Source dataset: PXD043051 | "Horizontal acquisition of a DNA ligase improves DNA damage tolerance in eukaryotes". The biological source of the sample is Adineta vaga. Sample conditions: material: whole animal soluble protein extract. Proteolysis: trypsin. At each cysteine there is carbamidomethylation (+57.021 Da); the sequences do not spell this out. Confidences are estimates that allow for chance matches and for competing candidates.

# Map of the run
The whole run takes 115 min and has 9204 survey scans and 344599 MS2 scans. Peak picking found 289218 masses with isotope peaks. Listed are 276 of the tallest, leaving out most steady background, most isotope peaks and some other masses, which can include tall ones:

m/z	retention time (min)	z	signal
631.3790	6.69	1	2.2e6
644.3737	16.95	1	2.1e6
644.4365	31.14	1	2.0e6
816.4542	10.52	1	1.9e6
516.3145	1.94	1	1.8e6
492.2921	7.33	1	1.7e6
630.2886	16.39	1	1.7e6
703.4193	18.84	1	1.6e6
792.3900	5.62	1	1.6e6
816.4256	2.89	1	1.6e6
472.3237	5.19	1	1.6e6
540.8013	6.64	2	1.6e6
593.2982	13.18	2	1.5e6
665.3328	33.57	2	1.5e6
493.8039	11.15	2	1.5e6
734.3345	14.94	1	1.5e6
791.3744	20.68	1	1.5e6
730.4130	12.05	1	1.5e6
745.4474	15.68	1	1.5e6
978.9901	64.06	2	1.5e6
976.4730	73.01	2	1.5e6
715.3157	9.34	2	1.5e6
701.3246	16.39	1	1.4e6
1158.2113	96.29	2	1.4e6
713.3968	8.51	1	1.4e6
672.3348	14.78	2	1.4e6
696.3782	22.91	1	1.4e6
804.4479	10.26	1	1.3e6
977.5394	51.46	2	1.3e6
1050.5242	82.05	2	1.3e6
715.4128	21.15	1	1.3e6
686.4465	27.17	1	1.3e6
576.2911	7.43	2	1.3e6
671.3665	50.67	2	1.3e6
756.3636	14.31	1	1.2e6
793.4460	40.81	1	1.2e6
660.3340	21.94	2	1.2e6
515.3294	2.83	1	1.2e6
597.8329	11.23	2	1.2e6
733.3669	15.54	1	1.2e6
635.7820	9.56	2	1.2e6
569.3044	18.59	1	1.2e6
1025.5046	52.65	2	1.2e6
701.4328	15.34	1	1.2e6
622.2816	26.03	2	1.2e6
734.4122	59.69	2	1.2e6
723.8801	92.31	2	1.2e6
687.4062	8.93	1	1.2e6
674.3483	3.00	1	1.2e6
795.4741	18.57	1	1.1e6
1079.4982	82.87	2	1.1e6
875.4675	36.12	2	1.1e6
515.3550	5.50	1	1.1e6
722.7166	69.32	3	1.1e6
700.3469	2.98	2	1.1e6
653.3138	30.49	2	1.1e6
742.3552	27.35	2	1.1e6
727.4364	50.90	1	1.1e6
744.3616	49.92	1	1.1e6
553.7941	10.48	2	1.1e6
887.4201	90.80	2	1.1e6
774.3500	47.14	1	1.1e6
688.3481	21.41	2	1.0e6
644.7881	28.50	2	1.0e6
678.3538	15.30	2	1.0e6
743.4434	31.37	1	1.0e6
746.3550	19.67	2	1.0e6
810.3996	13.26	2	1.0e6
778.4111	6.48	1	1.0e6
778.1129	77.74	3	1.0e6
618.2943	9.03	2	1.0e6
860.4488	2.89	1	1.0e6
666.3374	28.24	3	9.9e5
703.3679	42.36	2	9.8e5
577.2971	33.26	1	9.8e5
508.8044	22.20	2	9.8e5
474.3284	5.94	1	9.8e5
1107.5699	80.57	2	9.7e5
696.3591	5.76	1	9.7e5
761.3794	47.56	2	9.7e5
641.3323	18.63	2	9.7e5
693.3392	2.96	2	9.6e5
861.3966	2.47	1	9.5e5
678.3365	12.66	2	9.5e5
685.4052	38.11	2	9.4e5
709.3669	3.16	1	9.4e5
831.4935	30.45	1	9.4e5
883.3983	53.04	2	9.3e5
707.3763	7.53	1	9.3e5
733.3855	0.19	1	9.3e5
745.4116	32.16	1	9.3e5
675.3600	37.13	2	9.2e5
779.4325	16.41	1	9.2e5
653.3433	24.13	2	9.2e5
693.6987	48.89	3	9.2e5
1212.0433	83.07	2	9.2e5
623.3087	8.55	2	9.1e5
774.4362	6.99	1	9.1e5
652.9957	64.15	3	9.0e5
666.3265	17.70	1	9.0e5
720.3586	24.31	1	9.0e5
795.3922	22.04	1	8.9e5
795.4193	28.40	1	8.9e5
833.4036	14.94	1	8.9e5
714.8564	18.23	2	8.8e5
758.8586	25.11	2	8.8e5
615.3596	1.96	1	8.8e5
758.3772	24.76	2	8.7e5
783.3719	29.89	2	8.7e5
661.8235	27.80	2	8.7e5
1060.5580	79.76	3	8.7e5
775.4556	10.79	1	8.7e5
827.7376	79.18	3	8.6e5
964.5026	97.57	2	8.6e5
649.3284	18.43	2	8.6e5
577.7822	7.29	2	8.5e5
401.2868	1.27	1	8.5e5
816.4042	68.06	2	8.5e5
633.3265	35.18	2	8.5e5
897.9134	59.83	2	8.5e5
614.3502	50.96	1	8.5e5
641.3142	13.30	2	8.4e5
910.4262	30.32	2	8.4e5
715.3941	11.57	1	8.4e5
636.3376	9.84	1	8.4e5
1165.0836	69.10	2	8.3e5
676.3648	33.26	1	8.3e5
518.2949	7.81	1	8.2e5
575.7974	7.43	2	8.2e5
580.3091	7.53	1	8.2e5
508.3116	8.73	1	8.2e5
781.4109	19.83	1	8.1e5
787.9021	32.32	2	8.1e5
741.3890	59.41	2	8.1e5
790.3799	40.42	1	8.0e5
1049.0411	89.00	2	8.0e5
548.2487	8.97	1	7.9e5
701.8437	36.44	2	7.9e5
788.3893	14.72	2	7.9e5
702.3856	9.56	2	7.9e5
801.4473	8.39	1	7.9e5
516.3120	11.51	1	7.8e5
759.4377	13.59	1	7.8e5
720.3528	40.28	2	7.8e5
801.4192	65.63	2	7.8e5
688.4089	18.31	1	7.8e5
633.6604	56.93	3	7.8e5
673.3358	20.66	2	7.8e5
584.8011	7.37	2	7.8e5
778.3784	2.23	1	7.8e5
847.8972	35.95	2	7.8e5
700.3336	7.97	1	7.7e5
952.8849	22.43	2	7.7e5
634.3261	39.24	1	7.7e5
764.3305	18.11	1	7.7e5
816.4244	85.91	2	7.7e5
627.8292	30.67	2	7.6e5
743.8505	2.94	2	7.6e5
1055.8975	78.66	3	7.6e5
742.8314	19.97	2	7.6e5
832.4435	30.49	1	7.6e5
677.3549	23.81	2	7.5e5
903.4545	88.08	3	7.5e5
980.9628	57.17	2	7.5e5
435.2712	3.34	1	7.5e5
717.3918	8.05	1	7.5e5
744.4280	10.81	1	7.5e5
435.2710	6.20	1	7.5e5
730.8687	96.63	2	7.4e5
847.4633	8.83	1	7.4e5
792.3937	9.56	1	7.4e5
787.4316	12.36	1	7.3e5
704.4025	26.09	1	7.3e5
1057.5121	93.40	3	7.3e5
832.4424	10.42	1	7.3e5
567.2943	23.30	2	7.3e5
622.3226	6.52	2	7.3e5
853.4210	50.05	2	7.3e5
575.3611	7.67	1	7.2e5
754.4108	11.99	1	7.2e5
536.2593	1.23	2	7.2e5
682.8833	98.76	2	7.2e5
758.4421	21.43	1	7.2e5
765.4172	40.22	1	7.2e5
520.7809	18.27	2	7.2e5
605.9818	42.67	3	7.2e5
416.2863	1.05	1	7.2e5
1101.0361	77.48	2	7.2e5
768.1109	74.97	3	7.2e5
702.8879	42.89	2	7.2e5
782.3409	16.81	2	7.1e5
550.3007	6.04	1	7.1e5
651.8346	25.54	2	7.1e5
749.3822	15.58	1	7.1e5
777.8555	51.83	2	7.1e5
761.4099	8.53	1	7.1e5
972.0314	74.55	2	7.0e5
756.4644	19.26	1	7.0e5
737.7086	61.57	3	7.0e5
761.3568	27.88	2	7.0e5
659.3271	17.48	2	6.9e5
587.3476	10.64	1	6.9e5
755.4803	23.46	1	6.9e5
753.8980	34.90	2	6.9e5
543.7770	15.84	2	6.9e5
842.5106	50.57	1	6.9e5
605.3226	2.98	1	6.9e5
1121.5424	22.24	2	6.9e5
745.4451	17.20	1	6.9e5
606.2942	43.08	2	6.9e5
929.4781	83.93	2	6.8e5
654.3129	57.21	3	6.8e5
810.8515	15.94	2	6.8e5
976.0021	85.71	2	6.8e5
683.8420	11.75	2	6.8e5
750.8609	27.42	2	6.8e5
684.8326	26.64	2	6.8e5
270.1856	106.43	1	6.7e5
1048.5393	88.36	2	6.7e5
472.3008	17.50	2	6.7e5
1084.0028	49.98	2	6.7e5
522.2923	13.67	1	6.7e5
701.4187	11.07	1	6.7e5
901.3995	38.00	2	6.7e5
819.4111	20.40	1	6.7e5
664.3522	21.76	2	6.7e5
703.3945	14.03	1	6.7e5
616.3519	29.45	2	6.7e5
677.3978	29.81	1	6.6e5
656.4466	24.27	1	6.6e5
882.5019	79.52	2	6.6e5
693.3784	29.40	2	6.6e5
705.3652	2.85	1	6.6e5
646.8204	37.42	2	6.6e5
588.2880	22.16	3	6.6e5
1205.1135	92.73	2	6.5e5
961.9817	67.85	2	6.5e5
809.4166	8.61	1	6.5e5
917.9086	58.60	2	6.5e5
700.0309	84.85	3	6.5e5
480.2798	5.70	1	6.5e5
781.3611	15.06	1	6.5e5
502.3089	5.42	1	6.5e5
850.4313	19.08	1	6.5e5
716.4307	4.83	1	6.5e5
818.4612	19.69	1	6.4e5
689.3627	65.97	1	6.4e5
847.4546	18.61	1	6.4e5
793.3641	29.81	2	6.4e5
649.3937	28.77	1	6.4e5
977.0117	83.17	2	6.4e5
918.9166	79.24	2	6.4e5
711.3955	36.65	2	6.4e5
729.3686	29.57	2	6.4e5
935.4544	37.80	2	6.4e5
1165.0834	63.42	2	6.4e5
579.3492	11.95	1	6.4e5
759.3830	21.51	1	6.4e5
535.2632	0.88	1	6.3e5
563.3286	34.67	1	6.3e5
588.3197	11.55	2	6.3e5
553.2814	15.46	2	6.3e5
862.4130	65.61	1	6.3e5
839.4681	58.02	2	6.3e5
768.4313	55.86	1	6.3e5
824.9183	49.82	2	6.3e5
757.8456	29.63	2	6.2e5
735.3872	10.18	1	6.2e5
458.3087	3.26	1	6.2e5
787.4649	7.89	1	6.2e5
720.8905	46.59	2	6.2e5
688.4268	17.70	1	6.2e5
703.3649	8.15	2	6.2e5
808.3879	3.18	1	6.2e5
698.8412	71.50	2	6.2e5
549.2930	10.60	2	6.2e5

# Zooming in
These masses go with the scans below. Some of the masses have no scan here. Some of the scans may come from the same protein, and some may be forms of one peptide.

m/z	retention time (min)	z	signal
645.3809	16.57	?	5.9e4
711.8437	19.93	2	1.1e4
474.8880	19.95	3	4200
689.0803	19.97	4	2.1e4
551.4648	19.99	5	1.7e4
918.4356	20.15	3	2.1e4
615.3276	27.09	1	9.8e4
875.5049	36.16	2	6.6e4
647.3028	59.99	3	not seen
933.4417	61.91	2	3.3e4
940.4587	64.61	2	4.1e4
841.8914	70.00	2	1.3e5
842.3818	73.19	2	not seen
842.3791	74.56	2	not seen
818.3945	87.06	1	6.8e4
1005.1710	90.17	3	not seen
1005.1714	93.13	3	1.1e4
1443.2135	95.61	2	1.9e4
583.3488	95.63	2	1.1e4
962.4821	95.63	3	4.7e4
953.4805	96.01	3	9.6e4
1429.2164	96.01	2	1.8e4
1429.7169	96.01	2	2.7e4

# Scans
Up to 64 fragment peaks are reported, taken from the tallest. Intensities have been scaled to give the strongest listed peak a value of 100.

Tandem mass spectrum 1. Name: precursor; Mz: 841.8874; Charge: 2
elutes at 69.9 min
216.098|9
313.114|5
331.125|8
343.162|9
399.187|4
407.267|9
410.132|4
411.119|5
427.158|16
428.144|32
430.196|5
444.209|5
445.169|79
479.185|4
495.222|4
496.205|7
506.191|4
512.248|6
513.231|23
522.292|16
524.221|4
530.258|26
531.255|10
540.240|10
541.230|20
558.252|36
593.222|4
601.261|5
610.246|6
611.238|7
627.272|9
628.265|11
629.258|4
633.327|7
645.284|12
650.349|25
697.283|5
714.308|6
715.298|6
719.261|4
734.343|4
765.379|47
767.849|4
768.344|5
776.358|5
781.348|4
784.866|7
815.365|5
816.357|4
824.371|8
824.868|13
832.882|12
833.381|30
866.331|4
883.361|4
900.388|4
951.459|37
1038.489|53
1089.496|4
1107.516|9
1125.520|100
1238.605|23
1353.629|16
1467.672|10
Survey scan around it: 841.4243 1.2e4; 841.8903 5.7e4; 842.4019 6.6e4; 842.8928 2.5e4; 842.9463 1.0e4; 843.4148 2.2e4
Marked peaks: 407.267: y(3), 522.292: y(4), 650.349: y(5), 765.379: y(6), 951.459: y(7), 1038.489: y(8), 1125.520: y(9), 1238.605: y(10), 1353.629: y(11), 1467.672: y(12), 734.343: y(12)²⁺, 784.866: y(13)²⁺, 216.098: b(2), 445.169: b(4), 558.252: b(5), 645.284: b(6), 633.327: y(5)-NH3, 1107.516: y(9)-H2O, 776.358: y(13)-NH3²⁺, 313.114: b(3)-NH3, 427.158: b(4)-H2O, 428.144: b(4)-NH3, 540.240: b(5)-H2O, 541.230: b(5)-NH3, 627.272: b(6)-H2O, 714.308: b(7)-H2O, 900.388: b(8)-H2O, 530.258: a(5), 832.882: precursor-H2O²⁺, 833.381: precursor-NH3²⁺, 331.125: internal-TND, 343.162: internal-NDI, 430.196: internal-NDIS, 444.209: internal-TNDI, 506.191: internal-DQDF
Call: NTNDISSWDQDFLK (very high)
Source protein: S-phase kinase-associated protein 1 (BJG266_LOCUS11965, A0A813SWI9, Adineta steineri)

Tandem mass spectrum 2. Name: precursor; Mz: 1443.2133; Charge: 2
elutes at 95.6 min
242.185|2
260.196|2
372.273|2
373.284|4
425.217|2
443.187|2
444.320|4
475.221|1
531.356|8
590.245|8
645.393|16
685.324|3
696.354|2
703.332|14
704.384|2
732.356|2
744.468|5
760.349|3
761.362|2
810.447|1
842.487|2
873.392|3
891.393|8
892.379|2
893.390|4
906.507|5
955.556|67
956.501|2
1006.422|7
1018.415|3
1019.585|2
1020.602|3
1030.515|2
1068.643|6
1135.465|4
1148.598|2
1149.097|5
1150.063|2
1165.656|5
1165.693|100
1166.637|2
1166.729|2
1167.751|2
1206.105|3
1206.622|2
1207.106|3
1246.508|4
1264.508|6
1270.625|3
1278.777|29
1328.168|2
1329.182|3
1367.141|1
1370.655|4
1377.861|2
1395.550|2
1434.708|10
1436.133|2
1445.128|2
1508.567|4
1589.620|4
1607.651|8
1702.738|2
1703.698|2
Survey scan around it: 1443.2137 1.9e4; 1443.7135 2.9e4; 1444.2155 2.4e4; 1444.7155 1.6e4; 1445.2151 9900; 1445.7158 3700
Marked peaks: 260.196: y(2), 373.284: y(3), 444.320: y(4), 531.356: y(5), 645.393: y(6), 744.468: y(7), 955.556: y(9), 1068.643: y(10), 1165.693: y(11), 1278.777: y(12), 1377.861: y(13), 1148.598: y(21)²⁺, 1206.105: y(22)²⁺, 1270.625: y(23)²⁺, 475.221: b(4), 590.245: b(5), 703.332: b(6), 760.349: b(7), 891.393: b(8), 1006.422: b(9), 1135.465: b(10), 1264.508: b(11), 1508.567: b(13), 1607.651: b(14), 242.185: y(2)-H2O, 685.324: b(6)-H2O, 873.392: b(8)-H2O, 1246.508: b(11)-H2O, 1589.620: b(14)-H2O, 1702.738: b(15)-H2O, 732.356: a(7), 1434.708: precursor-NH3²⁺, 425.217: internal-PNVN, 1149.097: y(21)²⁺+i
Call: TMLEDLGMDEEEDVIPLPNVNSAILK (very high)
Source protein: S-phase kinase-associated protein 1 (BJG266_LOCUS11965, A0A813SWI9, Adineta steineri)

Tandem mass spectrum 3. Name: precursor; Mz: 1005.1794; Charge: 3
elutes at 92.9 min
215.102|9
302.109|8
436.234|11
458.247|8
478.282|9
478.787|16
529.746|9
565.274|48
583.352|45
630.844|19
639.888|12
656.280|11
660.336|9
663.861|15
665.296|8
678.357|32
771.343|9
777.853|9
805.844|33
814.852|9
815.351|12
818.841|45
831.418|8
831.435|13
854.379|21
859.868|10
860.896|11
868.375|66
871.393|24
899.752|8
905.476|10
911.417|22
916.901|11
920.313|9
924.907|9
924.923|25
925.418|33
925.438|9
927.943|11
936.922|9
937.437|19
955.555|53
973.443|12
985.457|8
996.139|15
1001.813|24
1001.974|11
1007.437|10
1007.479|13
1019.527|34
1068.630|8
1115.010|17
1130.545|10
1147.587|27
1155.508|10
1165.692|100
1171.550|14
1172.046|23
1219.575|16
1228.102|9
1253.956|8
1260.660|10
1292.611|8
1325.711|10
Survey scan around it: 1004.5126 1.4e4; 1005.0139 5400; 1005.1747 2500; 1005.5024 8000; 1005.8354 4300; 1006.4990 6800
Compared with scan 2, this peptide measures about 128.10 Da heavier. The peaks in common include scan 2's y(9), y(10) and y(11). Moved by the same mass: that scan's b(6) to 831.435 (b(7) here).
Marked peaks: 955.555: y(9), 478.282: y(9)²⁺, 1068.630: y(10), 1165.692: y(11), 583.352: y(11)²⁺, 639.888: y(12)²⁺, 831.435: b(7), 818.841: b(14)²⁺, 868.375: b(15)²⁺, 924.923: b(16)²⁺, 973.443: b(17)²⁺, 859.868: b(15)-NH3²⁺, 925.418: b(16)²⁺+i
Call: KTMLEDLGMDEEEDVIPLPNVNSAILK (low)
Source protein: S-phase kinase-associated protein 1 (BJG266_LOCUS11965, A0A813SWI9, Adineta steineri), if the peptide is right

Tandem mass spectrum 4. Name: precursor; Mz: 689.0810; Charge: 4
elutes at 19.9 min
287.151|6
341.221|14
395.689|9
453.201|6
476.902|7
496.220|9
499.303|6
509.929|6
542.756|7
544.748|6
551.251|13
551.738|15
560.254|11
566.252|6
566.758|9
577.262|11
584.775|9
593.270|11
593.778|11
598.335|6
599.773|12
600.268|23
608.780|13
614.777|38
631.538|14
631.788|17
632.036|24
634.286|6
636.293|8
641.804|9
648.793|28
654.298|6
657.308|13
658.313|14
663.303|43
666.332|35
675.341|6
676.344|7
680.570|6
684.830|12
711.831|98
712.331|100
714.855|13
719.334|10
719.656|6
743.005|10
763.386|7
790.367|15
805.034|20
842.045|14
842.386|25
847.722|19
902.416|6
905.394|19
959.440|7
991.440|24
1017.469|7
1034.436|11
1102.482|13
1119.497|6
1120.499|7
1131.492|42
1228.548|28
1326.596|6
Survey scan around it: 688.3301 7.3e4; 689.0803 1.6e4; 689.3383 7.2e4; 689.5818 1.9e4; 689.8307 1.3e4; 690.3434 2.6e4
Marked peaks: 675.341: y(5), 790.367: y(6), 395.689: y(6)²⁺, 905.394: y(7), 453.201: y(7)²⁺, 1034.436: y(8), 1131.492: y(9), 566.252: y(9)²⁺, 1228.548: y(10), 614.777: y(10)²⁺, 663.303: y(11)²⁺, 711.831: y(12)²⁺, 959.440: y(16)²⁺, 719.334: y(18)³⁺, 743.005: y(19)³⁺, 805.034: y(20)³⁺, 847.722: y(21)³⁺, 341.221: b(3), 598.335: b(5), 666.332: b(11)²⁺, 714.855: b(12)²⁺, 476.902: b(12)³⁺, 763.386: b(13)²⁺, 658.313: y(5)-NH3, 654.298: y(11)-H2O²⁺, 684.830: precursor-NH3⁴⁺, 566.758: y(9)²⁺+i, 712.331: y(12)²⁺+i
Call: VIQWATHHKDDPPPPEDDENREK (very high)
Source protein: S-phase kinase-associated protein 1 (BJG266_LOCUS11965, A0A813SWI9, Adineta steineri)

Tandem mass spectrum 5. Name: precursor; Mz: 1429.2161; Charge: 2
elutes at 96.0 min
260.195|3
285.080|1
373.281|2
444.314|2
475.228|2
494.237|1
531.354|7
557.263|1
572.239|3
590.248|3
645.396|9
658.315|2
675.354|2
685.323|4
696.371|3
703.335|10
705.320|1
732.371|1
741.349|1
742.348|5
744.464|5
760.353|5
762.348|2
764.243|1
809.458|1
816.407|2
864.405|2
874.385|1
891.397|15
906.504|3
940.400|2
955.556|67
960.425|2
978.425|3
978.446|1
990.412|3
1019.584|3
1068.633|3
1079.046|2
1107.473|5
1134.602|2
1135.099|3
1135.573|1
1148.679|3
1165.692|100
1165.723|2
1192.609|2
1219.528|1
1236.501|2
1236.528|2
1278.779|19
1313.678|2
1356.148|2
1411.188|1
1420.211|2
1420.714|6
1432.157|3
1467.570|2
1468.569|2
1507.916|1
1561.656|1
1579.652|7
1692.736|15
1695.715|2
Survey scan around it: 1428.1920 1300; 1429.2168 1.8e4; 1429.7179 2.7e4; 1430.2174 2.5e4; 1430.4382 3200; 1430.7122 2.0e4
Marked peaks: no assignments
Call: unidentified

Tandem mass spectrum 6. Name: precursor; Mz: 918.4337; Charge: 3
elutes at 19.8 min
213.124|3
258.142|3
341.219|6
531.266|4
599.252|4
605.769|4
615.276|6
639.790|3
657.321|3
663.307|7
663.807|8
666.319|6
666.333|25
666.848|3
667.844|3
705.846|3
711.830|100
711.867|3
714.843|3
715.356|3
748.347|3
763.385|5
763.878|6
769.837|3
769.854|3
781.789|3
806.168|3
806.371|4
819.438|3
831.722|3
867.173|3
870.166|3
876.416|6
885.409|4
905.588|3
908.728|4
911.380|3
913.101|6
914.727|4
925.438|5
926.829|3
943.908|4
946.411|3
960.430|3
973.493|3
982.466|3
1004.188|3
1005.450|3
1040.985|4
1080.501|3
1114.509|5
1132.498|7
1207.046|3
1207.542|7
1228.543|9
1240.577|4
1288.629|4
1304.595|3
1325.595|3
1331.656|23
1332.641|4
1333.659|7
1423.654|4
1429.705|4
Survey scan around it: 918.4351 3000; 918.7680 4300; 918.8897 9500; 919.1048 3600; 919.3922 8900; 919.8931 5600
The same neutral mass as scan 4, in a different charge state and at about the same time. Recurring here: scan 4's b(3), b(11)²⁺, b(12)²⁺, b(13)²⁺, y(10), y(11)²⁺ and y(12)²⁺.
Marked peaks: 1228.543: y(10), 1325.595: y(11), 663.307: y(11)²⁺, 711.830: y(12)²⁺, 1207.046: y(20)²⁺, 885.409: y(22)³⁺, 341.219: b(3), 973.493: b(8), 1331.656: b(11), 666.333: b(11)²⁺, 714.843: b(12)²⁺, 763.385: b(13)²⁺, 982.466: b(17)²⁺, 258.142: y(2)-H2O, 657.321: y(5)-H2O, 605.769: y(10)-H2O²⁺, 705.846: b(12)-H2O²⁺, 663.807: y(11)²⁺+i, 1207.542: y(20)²⁺+i
Call: VIQWATHHKDDPPPPEDDENREK (high)
Source protein: S-phase kinase-associated protein 1 (BJG266_LOCUS11965, A0A813SWI9, Adineta steineri)

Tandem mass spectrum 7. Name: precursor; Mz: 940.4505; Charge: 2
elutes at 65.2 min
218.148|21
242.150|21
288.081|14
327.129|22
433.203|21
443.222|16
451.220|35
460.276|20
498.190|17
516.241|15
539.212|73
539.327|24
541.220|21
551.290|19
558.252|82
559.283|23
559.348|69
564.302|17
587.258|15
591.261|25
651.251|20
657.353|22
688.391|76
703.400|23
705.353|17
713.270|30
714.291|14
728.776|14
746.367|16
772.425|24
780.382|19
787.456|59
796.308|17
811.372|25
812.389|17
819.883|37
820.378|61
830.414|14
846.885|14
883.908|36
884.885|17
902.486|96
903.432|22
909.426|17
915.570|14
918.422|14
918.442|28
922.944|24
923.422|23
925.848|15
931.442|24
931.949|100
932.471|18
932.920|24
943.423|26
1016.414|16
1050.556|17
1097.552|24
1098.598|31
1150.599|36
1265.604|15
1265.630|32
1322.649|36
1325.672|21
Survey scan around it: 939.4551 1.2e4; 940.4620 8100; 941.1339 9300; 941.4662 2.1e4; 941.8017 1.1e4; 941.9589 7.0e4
Marked peaks: 218.148: y(2), 460.276: y(4), 559.348: y(5), 688.391: y(6), 787.456: y(7), 902.486: y(8), 1150.599: y(10), 1265.630: y(11), 1322.649: y(12), 819.883: y(15)²⁺, 883.908: y(16)²⁺, 242.150: b(2), 443.222: b(4), 558.252: b(5), 811.372: y(15)-NH3²⁺, 541.220: b(5)-NH3, 713.270: b(7)-NH3, 931.442: precursor-H2O²⁺, 931.949: precursor-NH3²⁺, 288.081: internal-DGD, 820.378: y(15)²⁺+i
Call: LQSNDGDTFDVEVEIAK (very high)
Source protein: a variant or close relative of S-phase kinase-associated protein 1 (BJG266_LOCUS11965, A0A813SWI9, Adineta steineri)

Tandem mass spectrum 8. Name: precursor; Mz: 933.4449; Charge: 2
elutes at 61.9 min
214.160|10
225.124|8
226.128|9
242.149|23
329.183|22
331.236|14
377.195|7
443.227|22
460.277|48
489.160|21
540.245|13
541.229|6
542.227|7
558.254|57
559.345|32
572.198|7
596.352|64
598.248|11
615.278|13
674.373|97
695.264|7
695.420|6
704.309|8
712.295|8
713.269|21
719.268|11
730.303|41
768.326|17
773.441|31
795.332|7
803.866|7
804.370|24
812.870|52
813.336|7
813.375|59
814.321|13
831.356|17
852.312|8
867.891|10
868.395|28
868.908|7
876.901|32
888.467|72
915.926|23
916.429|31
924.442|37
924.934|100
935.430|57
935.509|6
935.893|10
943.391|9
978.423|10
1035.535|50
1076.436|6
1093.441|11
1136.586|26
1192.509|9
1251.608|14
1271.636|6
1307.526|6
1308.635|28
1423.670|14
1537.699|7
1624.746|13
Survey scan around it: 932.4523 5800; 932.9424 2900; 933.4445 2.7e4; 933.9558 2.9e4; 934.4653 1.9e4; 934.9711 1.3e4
Marked peaks: 331.236: y(3), 460.277: y(4), 559.345: y(5), 674.373: y(6), 773.441: y(7), 888.467: y(8), 1035.535: y(9), 1136.586: y(10), 1251.608: y(11), 1308.635: y(12), 1423.670: y(13), 1537.699: y(14), 1624.746: y(15), 812.870: y(15)²⁺, 876.901: y(16)²⁺, 242.149: b(2), 329.183: b(3), 443.227: b(4), 558.254: b(5), 615.278: b(6), 730.303: b(7), 831.356: b(8), 978.423: b(9), 1093.441: b(10), 1192.509: b(11), 1307.526: b(12), 803.866: y(15)-H2O²⁺, 804.370: y(15)-NH3²⁺, 867.891: y(16)-H2O²⁺, 868.395: y(16)-NH3²⁺, 225.124: b(2)-NH3, 540.245: b(5)-H2O, 541.229: b(5)-NH3, 598.248: b(6)-NH3, 712.295: b(7)-H2O, 713.269: b(7)-NH3, 813.336: b(8)-H2O, 814.321: b(8)-NH3, 1076.436: b(10)-NH3, 924.442: precursor-H2O²⁺, 924.934: precursor-NH3²⁺, 813.375: y(15)²⁺+i
Call: LQSNDGDTFDVDVEIAK (very high)
Source protein: a variant or close relative of S-phase kinase-associated protein 1 (BJG266_LOCUS11965, A0A813SWI9, Adineta steineri)

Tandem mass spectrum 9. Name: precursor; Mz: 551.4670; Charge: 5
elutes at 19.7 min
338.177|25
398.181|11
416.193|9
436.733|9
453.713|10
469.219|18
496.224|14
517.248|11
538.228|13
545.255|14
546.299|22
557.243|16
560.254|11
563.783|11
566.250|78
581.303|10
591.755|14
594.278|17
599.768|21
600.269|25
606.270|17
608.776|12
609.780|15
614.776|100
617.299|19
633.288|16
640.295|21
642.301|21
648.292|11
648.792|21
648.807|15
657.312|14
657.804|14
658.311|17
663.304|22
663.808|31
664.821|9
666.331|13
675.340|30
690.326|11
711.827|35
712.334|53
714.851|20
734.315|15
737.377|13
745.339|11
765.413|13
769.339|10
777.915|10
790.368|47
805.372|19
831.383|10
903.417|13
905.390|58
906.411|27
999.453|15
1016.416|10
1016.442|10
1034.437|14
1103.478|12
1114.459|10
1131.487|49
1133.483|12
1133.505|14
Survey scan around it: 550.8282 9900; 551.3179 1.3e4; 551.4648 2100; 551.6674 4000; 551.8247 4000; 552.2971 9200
The same neutral mass as scan 4, at another charge and at about the same time. Shared peaks include that scan's y(6), y(7), y(8), y(9), y(9)²⁺, y(10)²⁺, y(11)²⁺ and y(12)²⁺.
Marked peaks: 546.299: y(4), 675.340: y(5), 338.177: y(5)²⁺, 790.368: y(6), 905.390: y(7), 1034.437: y(8), 1131.487: y(9), 566.250: y(9)²⁺, 614.776: y(10)²⁺, 663.304: y(11)²⁺, 711.827: y(12)²⁺, 769.339: y(13)²⁺, 594.278: y(15)³⁺, 666.331: b(11)²⁺, 714.851: b(12)²⁺, 658.311: y(5)-NH3, 1016.416: y(8)-H2O, 1114.459: y(9)-NH3, 557.243: y(9)-H2O²⁺, 606.270: y(10)-NH3²⁺, 581.303: b(5)-NH3, 657.312: b(11)-H2O²⁺, 657.804: b(11)-NH3²⁺, 633.288: internal-PPPPED, 663.808: y(11)²⁺+i, 712.334: y(12)²⁺+i
Call: VIQWATHHKDDPPPPEDDENREK (very high)
Source protein: S-phase kinase-associated protein 1 (BJG266_LOCUS11965, A0A813SWI9, Adineta steineri)

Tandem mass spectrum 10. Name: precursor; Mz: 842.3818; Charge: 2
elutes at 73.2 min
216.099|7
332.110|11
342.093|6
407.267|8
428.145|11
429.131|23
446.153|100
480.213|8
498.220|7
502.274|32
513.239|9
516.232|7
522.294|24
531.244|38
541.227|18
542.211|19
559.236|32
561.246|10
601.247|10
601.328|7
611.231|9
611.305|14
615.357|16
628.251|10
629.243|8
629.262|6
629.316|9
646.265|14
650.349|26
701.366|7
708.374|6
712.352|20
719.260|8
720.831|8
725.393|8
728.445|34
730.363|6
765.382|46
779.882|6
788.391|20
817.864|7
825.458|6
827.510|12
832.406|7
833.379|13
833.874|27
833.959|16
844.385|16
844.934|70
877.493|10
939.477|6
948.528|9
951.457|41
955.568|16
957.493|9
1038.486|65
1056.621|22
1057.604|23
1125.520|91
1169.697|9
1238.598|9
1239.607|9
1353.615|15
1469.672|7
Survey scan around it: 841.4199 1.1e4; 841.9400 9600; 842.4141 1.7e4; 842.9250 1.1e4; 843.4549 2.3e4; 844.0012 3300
Relative to scan 1, the neutral mass is about 0.99 Da heavier. The peaks in common include that scan's y(4), y(5), y(6), y(7), y(8), y(9), y(10) and y(11). Moved by the same mass: that scan's b(4) to 446.153, b(5) to 559.236, b(6) to 646.265.
Marked peaks: 407.267: y(3), 522.294: y(4), 650.349: y(5), 765.382: y(6), 951.457: y(7), 1038.486: y(8), 1125.520: y(9), 1238.598: y(10), 1353.615: y(11), 216.099: b(2), 446.153: b(4), 559.236: b(5), 646.265: b(6), 611.305: y(10)-NH3²⁺, 428.145: b(4)-H2O, 429.131: b(4)-NH3, 541.227: b(5)-H2O, 542.211: b(5)-NH3, 628.251: b(6)-H2O, 629.243: b(6)-NH3, 531.244: a(5), 833.379: precursor-H2O²⁺, 833.874: precursor-NH3²⁺, 332.110: internal-TN[Deamidated]D, 1239.607: y(10)+i
Call: NTN[Deamidated]DISSWDQDFLK (high); else N[Deamidated]TNDISSWDQDFLK (very low)
The peaks do not settle the modification site.
Source protein: S-phase kinase-associated protein 1 (BJG266_LOCUS11965, A0A813SWI9, Adineta steineri)

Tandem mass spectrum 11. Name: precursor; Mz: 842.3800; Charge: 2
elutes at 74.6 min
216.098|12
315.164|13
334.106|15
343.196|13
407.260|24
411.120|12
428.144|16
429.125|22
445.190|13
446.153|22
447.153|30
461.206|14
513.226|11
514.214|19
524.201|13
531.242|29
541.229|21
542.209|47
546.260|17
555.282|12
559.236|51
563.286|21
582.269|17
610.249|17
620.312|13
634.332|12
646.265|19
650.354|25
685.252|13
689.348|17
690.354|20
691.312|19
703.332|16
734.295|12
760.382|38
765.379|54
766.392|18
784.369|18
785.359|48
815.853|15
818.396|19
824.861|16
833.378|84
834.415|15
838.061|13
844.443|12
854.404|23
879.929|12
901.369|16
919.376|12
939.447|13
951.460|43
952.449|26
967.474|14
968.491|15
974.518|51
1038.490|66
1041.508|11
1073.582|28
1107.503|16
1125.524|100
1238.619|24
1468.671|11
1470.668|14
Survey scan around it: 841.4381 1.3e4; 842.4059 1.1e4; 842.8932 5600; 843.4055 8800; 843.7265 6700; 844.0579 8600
Marked peaks: 650.354: y(5), 765.379: y(6), 951.460: y(7), 1038.490: y(8), 1125.524: y(9), 1468.671: y(12), 785.359: y(13)²⁺, 216.098: b(2), 446.153: b(4), 559.236: b(5), 646.265: b(6), 919.376: b(8), 1107.503: y(9)-H2O, 428.144: b(4)-H2O, 429.125: b(4)-NH3, 541.229: b(5)-H2O, 542.209: b(5)-NH3, 901.369: b(8)-H2O, 531.242: a(5), 833.378: precursor-H2O²⁺, 445.190: internal-TS[Formyl]DI
Call: NTS[Formyl]DISSWDQDFLK (high)
Source protein: a variant or close relative of S-phase kinase-associated protein 1 (BJG266_LOCUS11965, A0A813SWI9, Adineta steineri)

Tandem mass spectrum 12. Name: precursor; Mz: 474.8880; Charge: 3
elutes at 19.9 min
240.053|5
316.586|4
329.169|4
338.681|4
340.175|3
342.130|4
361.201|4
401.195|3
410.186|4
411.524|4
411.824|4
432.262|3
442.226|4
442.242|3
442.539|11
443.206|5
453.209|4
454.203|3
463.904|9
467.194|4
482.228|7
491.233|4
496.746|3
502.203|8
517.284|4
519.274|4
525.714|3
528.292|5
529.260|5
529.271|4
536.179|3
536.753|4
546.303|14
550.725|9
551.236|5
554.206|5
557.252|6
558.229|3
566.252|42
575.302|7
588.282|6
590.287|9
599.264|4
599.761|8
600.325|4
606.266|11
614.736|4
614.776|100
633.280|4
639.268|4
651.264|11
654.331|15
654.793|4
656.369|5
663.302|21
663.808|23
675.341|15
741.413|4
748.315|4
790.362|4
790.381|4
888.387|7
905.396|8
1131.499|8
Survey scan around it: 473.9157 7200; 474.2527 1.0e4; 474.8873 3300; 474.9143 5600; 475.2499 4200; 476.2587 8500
Against scan 4, this peptide measures about 1330.65 Da lighter. The two peak together, so the shorter may have broken off the longer in the ion source. Shared peaks include scan 4's y(5), y(6), y(7), y(7)²⁺, y(9), y(9)²⁺, y(10)²⁺ and y(11)²⁺.
Marked peaks: 432.262: y(3), 546.303: y(4), 675.341: y(5), 790.362: y(6), 905.396: y(7), 453.209: y(7)²⁺, 1131.499: y(9), 566.252: y(9)²⁺, 614.776: y(10)²⁺, 410.186: y(10)³⁺, 663.302: y(11)²⁺, 442.539: y(11)³⁺, 633.280: b(6), 748.315: b(7), 528.292: y(4)-H2O, 529.271: y(4)-NH3, 329.169: y(5)-H2O²⁺, 557.252: y(9)-H2O²⁺, 606.266: y(10)-NH3²⁺, 654.793: y(11)-NH3²⁺, 342.130: internal-PED, 554.206: internal-PPEDD, 651.264: internal-PPPEDD, 663.808: y(11)²⁺+i
Call: PPPPEDDENREK (very high)
Source protein: S-phase kinase-associated protein 1 (BJG266_LOCUS11965, A0A813SWI9, Adineta steineri)

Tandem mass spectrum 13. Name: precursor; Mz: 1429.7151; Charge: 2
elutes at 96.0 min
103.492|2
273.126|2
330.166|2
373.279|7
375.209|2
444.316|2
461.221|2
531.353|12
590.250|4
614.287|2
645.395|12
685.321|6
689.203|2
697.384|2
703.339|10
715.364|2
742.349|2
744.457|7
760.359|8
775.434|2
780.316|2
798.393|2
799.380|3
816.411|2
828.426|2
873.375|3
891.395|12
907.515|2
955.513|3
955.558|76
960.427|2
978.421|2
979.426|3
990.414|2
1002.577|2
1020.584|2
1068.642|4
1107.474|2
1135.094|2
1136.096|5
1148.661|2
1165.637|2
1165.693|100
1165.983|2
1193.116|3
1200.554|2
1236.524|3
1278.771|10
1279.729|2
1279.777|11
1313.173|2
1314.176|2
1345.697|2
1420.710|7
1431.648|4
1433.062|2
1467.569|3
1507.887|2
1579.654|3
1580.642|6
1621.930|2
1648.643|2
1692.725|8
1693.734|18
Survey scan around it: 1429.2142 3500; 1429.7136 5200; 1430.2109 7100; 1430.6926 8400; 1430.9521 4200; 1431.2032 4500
Against scan 2, the neutral mass is about 27.00 Da lighter. Recurring here: that scan's y(4), y(5), y(6), y(7), y(9), y(10), y(11) and y(12).
Marked peaks: 373.279: y(3), 444.316: y(4), 531.353: y(5), 645.395: y(6), 744.457: y(7), 955.558: y(9), 1068.642: y(10), 1165.693: y(11), 1278.771: y(12), 1621.930: y(15), 1148.661: y(11)-NH3, 1420.710: precursor-H2O²⁺, 1279.777: y(12)+i
Call: [Acetyl]-M[Oxidation]LEDLGM[Oxidation]DEEEDVIPLPNVNSAILK (high)
Source protein: S-phase kinase-associated protein 1 (BJG266_LOCUS11965, A0A813SWI9, Adineta steineri)

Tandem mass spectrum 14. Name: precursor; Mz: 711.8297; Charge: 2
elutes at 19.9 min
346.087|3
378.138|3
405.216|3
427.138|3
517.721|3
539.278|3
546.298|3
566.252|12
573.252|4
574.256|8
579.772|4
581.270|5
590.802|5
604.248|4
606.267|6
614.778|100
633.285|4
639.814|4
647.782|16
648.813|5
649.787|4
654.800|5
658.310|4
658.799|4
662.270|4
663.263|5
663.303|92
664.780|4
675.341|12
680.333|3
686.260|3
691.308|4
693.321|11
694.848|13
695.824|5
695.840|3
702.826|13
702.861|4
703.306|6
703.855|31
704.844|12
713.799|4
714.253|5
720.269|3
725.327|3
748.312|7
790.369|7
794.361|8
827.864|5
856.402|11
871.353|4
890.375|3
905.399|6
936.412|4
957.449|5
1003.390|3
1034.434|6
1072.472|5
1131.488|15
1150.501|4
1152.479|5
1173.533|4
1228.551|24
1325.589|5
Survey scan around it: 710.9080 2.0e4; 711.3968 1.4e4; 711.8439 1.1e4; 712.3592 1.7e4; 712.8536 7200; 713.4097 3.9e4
The same neutral mass as scan 12, in a different charge state and at about the same time. Shared peaks include scan 12's y(4), y(5), y(6), y(7), y(9), y(9)²⁺, y(10)²⁺ and y(11)²⁺.
Marked peaks: 546.298: y(4), 675.341: y(5), 790.369: y(6), 905.399: y(7), 1034.434: y(8), 517.721: y(8)²⁺, 1131.488: y(9), 566.252: y(9)²⁺, 1228.551: y(10), 614.778: y(10)²⁺, 1325.589: y(11), 663.303: y(11)²⁺, 633.285: b(6), 748.312: b(7), 574.256: b(10)²⁺, 658.310: y(5)-NH3, 606.267: y(10)-NH3²⁺, 654.800: y(11)-NH3²⁺, 702.826: precursor-H2O²⁺, 703.306: precursor-NH3²⁺
Call: PPPPEDDENREK (very high)
Source protein: S-phase kinase-associated protein 1 (BJG266_LOCUS11965, A0A813SWI9, Adineta steineri)

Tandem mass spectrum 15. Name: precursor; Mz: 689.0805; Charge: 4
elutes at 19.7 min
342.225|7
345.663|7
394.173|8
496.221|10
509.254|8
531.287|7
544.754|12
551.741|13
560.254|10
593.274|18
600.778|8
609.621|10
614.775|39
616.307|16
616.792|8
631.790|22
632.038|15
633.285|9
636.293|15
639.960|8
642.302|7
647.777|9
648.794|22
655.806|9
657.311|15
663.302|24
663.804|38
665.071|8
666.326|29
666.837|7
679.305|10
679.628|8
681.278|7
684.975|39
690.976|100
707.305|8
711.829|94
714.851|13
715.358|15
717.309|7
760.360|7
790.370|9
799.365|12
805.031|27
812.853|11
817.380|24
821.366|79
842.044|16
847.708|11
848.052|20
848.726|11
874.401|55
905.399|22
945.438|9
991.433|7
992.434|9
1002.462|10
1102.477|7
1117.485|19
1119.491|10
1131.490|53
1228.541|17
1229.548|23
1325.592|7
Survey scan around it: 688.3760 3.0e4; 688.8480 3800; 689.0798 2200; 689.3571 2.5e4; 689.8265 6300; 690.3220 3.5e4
Same precursor as scan 4 and at about the same time. Recurring here: that scan's y(7), y(9), y(10), y(10)²⁺, y(11)²⁺, y(12)²⁺, y(20)³⁺ and y(21)³⁺.
Marked peaks: 790.370: y(6), 905.399: y(7), 1131.490: y(9), 1228.541: y(10), 614.775: y(10)²⁺, 1325.592: y(11), 663.302: y(11)²⁺, 711.829: y(12)²⁺, 639.960: y(16)³⁺, 805.031: y(20)³⁺, 847.708: y(21)³⁺, 666.326: b(11)²⁺, 714.851: b(12)²⁺, 509.254: b(13)³⁺, 633.285: internal-PPPPED, 663.804: y(11)²⁺+i, 715.358: b(12)²⁺+i, 1229.548: y(10)+i
Call: VIQWATHHKDDPPPPEDDENREK (high)
Source protein: S-phase kinase-associated protein 1 (BJG266_LOCUS11965, A0A813SWI9, Adineta steineri)

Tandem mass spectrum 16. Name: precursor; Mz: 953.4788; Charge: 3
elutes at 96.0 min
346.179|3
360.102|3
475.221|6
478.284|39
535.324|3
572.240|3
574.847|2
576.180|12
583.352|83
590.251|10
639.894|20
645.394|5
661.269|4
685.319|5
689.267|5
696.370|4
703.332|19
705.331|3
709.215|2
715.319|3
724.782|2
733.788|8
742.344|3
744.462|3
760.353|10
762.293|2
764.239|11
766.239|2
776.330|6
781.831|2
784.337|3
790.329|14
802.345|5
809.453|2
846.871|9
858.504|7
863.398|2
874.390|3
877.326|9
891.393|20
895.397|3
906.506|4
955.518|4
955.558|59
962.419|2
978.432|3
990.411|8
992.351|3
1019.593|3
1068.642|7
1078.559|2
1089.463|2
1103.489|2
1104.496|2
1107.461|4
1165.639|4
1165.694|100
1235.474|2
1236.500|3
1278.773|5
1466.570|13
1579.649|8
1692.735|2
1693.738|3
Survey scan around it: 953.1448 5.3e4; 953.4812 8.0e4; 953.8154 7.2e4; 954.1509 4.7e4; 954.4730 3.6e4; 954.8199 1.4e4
Same neutral mass as scan 13, in a different charge state and at about the same time. Recurring here: that scan's y(6), y(7), y(9), y(10), y(11) and y(12).
Marked peaks: 645.394: y(6), 744.462: y(7), 858.504: y(8), 955.558: y(9), 478.284: y(9)²⁺, 1068.642: y(10), 1165.694: y(11), 583.352: y(11)²⁺, 1278.773: y(12), 639.894: y(12)²⁺
Call: [Acetyl]-M[Oxidation]LEDLGM[Oxidation]DEEEDVIPLPNVNSAILK (high)
Source protein: S-phase kinase-associated protein 1 (BJG266_LOCUS11965, A0A813SWI9, Adineta steineri)

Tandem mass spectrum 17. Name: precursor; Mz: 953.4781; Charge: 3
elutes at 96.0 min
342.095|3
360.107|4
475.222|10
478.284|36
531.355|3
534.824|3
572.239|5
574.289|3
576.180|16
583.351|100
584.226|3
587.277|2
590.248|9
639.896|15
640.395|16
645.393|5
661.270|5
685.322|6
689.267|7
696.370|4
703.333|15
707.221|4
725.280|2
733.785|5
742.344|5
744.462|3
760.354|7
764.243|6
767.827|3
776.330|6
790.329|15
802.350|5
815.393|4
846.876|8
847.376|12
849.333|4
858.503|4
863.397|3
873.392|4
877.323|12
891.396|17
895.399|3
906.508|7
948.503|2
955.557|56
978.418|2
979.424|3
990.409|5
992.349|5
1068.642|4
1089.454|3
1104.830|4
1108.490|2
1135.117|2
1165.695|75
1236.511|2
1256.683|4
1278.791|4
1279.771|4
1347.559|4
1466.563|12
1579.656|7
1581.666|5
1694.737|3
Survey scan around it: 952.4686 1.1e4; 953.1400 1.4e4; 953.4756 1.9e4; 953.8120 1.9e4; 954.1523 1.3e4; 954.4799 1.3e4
Same precursor as scan 16 and at about the same time. The peaks in common include scan 16's y(7), y(8), y(9), y(9)²⁺, y(10), y(11), y(11)²⁺ and y(12)²⁺.
Marked peaks: 531.355: y(5), 645.393: y(6), 744.462: y(7), 858.503: y(8), 955.557: y(9), 478.284: y(9)²⁺, 1068.642: y(10), 534.824: y(10)²⁺, 1165.695: y(11), 583.351: y(11)²⁺, 639.896: y(12)²⁺, 640.395: y(12)²⁺+i
Call: [Acetyl]-M[Oxidation]LEDLGM[Oxidation]DEEEDVIPLPNVNSAILK (high)
Source protein: S-phase kinase-associated protein 1 (BJG266_LOCUS11965, A0A813SWI9, Adineta steineri)

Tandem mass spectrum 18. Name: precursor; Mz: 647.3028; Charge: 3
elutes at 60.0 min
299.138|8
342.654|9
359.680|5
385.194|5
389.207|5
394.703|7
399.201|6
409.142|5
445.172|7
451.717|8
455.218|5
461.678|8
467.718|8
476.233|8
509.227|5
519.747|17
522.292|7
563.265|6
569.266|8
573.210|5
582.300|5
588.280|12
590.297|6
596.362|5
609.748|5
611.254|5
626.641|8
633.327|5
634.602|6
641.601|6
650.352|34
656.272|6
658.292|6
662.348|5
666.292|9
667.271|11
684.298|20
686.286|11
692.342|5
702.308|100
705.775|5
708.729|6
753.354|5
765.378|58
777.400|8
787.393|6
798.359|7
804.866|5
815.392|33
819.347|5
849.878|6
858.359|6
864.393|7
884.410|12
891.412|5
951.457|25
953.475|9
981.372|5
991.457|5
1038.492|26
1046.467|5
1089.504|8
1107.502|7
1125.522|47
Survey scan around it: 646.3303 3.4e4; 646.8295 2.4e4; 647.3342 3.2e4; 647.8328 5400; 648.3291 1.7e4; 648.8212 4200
Relative to scan 1, the neutral mass is about 257.13 Da heavier. The peaks in common include scan 1's y(4), y(5), y(6), y(7), y(8) and y(9). Moved by the same mass: scan 1's b(4) to 702.308 (b(6) here), b(5) to 815.392 (b(7) here).
Marked peaks: 522.292: y(4), 650.352: y(5), 765.378: y(6), 951.457: y(7), 476.233: y(7)²⁺, 1038.492: y(8), 519.747: y(8)²⁺, 1125.522: y(9), 563.265: y(9)²⁺, 702.308: b(6), 815.392: b(7), 451.717: b(8)²⁺, 633.327: y(5)-NH3, 467.718: y(7)-NH3²⁺, 1107.502: y(9)-H2O, 569.266: b(5)-H2O, 684.298: b(6)-H2O, 342.654: b(6)-H2O²⁺, 798.359: b(7)-NH3, 884.410: b(8)-H2O, 787.393: a(7)
Call: EKNTNDISSWDQDFLK (high)
Source protein: S-phase kinase-associated protein 1 (BJG266_LOCUS11965, A0A813SWI9, Adineta steineri)

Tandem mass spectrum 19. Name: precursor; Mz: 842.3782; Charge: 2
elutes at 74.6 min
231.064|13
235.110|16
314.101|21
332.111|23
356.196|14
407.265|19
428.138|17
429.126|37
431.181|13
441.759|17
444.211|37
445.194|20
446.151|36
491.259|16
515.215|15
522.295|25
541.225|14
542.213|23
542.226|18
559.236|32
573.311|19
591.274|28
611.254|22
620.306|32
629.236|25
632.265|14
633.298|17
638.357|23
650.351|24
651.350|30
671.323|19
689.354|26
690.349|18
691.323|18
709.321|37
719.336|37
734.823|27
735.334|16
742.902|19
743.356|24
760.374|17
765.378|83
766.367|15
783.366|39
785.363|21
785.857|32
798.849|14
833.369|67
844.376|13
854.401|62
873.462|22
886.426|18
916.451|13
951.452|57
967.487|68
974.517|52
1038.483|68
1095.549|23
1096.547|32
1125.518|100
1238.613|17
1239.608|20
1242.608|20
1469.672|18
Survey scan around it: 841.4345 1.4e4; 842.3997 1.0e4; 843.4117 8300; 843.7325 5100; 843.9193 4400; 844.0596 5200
Marked peaks: no assignments
Call: not identified

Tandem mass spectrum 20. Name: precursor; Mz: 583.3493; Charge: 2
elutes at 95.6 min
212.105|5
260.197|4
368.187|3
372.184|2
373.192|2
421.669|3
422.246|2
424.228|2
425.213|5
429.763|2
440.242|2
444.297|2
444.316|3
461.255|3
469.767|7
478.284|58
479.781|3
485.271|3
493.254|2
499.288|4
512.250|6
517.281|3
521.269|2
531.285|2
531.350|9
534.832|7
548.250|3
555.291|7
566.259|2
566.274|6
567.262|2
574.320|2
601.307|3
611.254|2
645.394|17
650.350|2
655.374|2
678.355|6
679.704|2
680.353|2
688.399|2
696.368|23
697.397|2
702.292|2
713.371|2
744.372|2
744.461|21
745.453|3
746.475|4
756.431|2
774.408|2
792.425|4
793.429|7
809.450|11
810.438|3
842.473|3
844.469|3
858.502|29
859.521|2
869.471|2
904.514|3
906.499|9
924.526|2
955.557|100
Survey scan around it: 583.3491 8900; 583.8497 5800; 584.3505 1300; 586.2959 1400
Relative to scan 2, this peptide measures about 1719.73 Da lighter. The two peak together, so the shorter may have broken off the longer in the ion source. Shared peaks include scan 2's y(2), y(4), y(5), y(6), y(7) and y(9).
Marked peaks: 260.197: y(2), 444.316: y(4), 531.350: y(5), 645.394: y(6), 744.461: y(7), 858.502: y(8), 429.763: y(8)²⁺, 955.557: y(9), 478.284: y(9)²⁺, 534.832: y(10)²⁺, 422.246: b(4), 793.429: b(8), 906.499: b(9), 469.767: y(9)-NH3²⁺, 212.105: internal-PN, 425.213: internal-PNVN, 512.250: internal-PNVNS
Call: PLPNVNSAILK (very high)
Source protein: S-phase kinase-associated protein 1 (BJG266_LOCUS11965, A0A813SWI9, Adineta steineri)

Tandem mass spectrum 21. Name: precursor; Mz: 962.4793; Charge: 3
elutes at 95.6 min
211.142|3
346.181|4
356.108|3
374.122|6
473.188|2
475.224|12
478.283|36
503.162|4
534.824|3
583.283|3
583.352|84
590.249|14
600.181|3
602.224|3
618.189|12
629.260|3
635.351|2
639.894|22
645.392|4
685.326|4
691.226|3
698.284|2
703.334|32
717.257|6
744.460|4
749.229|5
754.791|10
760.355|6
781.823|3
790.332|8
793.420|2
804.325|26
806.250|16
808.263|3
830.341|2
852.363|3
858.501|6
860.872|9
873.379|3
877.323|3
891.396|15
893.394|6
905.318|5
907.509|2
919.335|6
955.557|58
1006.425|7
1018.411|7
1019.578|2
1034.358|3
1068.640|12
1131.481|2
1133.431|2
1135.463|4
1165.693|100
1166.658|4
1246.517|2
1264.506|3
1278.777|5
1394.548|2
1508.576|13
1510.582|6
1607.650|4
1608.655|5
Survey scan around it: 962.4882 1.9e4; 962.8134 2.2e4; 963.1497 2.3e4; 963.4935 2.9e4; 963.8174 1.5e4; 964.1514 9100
Same neutral mass as scan 2, in a different charge state and at about the same time. Recurring here: that scan's b(13), b(14), y(6), y(7), y(9), y(10), y(11) and y(12).
Marked peaks: 645.392: y(6), 744.460: y(7), 858.501: y(8), 955.557: y(9), 478.283: y(9)²⁺, 1068.640: y(10), 534.824: y(10)²⁺, 1165.693: y(11), 583.352: y(11)²⁺, 1278.777: y(12), 639.894: y(12)²⁺, 346.181: b(3), 475.224: b(4), 590.249: b(5), 703.334: b(6), 760.355: b(7), 891.396: b(8), 1006.425: b(9), 1135.463: b(10), 1264.506: b(11), 1508.576: b(13), 1607.650: b(14), 685.326: b(6)-H2O, 873.379: b(8)-H2O, 211.142: internal-IP, 356.108: internal-DEE-H2O, 374.122: internal-DEE, 473.188: internal-EEDV, 503.162: internal-DEEE, 583.283: internal-PNVNSA, 635.351: internal-PLPNVN, 1608.655: b(14)+i
Call: TMLEDLGMDEEEDVIPLPNVNSAILK (very high)
Source protein: S-phase kinase-associated protein 1 (BJG266_LOCUS11965, A0A813SWI9, Adineta steineri)

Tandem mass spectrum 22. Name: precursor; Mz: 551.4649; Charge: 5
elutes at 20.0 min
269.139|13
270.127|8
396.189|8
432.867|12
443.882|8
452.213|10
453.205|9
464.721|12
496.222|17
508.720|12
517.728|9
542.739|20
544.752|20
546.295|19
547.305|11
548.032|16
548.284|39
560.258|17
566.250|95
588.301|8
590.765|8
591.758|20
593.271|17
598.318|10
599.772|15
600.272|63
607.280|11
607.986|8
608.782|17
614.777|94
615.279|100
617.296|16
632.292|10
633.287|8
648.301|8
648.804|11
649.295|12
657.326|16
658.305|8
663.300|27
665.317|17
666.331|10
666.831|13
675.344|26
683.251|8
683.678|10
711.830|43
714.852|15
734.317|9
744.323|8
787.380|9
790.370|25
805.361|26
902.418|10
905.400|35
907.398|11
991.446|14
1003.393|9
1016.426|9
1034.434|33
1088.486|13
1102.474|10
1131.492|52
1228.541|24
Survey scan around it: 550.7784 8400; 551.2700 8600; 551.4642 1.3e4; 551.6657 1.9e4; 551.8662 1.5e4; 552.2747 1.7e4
The same neutral mass as scan 15, at another charge and at about the same time. Recurring here: scan 15's b(12)²⁺, y(6), y(7), y(9), y(10), y(10)²⁺, y(11)²⁺ and y(12)²⁺.
Marked peaks: 546.295: y(4), 675.344: y(5), 790.370: y(6), 905.400: y(7), 453.205: y(7)²⁺, 1034.434: y(8), 517.728: y(8)²⁺, 1131.492: y(9), 566.250: y(9)²⁺, 1228.541: y(10), 614.777: y(10)²⁺, 663.300: y(11)²⁺, 711.830: y(12)²⁺, 666.331: b(11)²⁺, 714.852: b(12)²⁺, 657.326: y(5)-H2O, 1016.426: y(8)-H2O, 508.720: y(8)-H2O²⁺, 633.287: internal-PPPPED, 683.251: internal-PPEDDE, 615.279: y(10)²⁺+i, 666.831: b(11)²⁺+i
Call: VIQWATHHKDDPPPPEDDENREK (high)
Source protein: S-phase kinase-associated protein 1 (BJG266_LOCUS11965, A0A813SWI9, Adineta steineri)

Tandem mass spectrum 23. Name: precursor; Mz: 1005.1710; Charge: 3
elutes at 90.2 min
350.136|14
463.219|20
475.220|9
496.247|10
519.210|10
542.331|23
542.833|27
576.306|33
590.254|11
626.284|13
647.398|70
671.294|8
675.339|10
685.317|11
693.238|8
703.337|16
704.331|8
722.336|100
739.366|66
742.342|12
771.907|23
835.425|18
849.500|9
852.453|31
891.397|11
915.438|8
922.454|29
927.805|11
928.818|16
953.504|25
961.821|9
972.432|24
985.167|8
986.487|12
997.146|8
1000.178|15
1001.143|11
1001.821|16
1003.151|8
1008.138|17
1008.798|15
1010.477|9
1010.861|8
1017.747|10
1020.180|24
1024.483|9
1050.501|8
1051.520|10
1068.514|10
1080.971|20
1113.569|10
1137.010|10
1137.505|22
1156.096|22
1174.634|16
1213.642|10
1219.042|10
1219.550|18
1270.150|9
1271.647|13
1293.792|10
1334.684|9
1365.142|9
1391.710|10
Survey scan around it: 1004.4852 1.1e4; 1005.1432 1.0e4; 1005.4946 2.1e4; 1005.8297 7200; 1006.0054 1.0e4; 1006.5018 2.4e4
Relative to scan 21, the neutral mass is about 128.08 Da heavier. Recurring here: that scan's b(4), b(5), b(6) and b(8). Moved by the same mass, divided by the ion's charge: that scan's y(9)²⁺ to 542.331 (y(10)²⁺ here), y(11) to 1293.792 (y(12) here), y(11)²⁺ to 647.398 (y(12)²⁺ here).
Marked peaks: 542.331: y(10)²⁺, 1293.792: y(12), 647.398: y(12)²⁺, 1156.096: y(21)²⁺, 1270.150: y(23)²⁺, 1334.684: y(24)²⁺, 475.220: b(4), 590.254: b(5), 703.337: b(6), 891.397: b(8), 685.317: b(6)-H2O, 742.342: b(7)-H2O, 675.339: a(6), 542.833: y(10)²⁺+i
Call: TMLEDLGMDEEEDVIPLPNVNSAILKK (high)
Source protein: S-phase kinase-associated protein 1 (BJG266_LOCUS11965, A0A813SWI9, Adineta steineri)

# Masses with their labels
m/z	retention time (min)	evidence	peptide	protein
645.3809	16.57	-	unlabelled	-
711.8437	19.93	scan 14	PPPPEDDENREK	S-phase kinase-associated protein 1 (A0A813SWI9)
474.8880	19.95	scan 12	PPPPEDDENREK	S-phase kinase-associated protein 1 (A0A813SWI9)
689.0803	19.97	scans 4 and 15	VIQWATHHKDDPPPPEDDENREK	S-phase kinase-associated protein 1 (A0A813SWI9)
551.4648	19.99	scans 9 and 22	VIQWATHHKDDPPPPEDDENREK	S-phase kinase-associated protein 1 (A0A813SWI9)
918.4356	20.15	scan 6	VIQWATHHKDDPPPPEDDENREK	S-phase kinase-associated protein 1 (A0A813SWI9)
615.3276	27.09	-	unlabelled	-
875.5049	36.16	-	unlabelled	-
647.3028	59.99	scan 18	EKNTNDISSWDQDFLK	S-phase kinase-associated protein 1 (A0A813SWI9)
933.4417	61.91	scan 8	LQSNDGDTFDVDVEIAK	a variant or close relative of S-phase kinase-associated protein 1 (A0A813SWI9)
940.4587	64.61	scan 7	LQSNDGDTFDVEVEIAK	a variant or close relative of S-phase kinase-associated protein 1 (A0A813SWI9)
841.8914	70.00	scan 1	NTNDISSWDQDFLK	S-phase kinase-associated protein 1 (A0A813SWI9)
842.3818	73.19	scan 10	NTN[Deamidated]DISSWDQDFLK (site uncertain)	S-phase kinase-associated protein 1 (A0A813SWI9)
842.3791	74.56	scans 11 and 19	NTS[Formyl]DISSWDQDFLK	a variant or close relative of S-phase kinase-associated protein 1 (A0A813SWI9)
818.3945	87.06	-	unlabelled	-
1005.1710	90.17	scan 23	TMLEDLGMDEEEDVIPLPNVNSAILKK	S-phase kinase-associated protein 1 (A0A813SWI9)
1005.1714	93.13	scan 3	KTMLEDLGMDEEEDVIPLPNVNSAILK (uncertain)	S-phase kinase-associated protein 1 (A0A813SWI9), if the peptide is right
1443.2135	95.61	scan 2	TMLEDLGMDEEEDVIPLPNVNSAILK	S-phase kinase-associated protein 1 (A0A813SWI9)
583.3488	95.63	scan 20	PLPNVNSAILK	S-phase kinase-associated protein 1 (A0A813SWI9)
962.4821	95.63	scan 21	TMLEDLGMDEEEDVIPLPNVNSAILK	S-phase kinase-associated protein 1 (A0A813SWI9)
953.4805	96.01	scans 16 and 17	[Acetyl]-M[Oxidation]LEDLGM[Oxidation]DEEEDVIPLPNVNSAILK	S-phase kinase-associated protein 1 (A0A813SWI9)
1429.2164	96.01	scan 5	unlabelled	-
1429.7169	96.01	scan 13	[Acetyl]-M[Oxidation]LEDLGM[Oxidation]DEEEDVIPLPNVNSAILK	S-phase kinase-associated protein 1 (A0A813SWI9)

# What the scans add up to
- Scans 1, 2, 4, 6, 7, 8, 9, 10, 11, 12, 13, 14, 15, 16, 17, 18, 20, 21, 22 and 23: 11 peptides of S-phase kinase-associated protein 1 (BJG266_LOCUS11965, A0A813SWI9, Adineta steineri) or of its close relatives. Scan 3 may belong here too.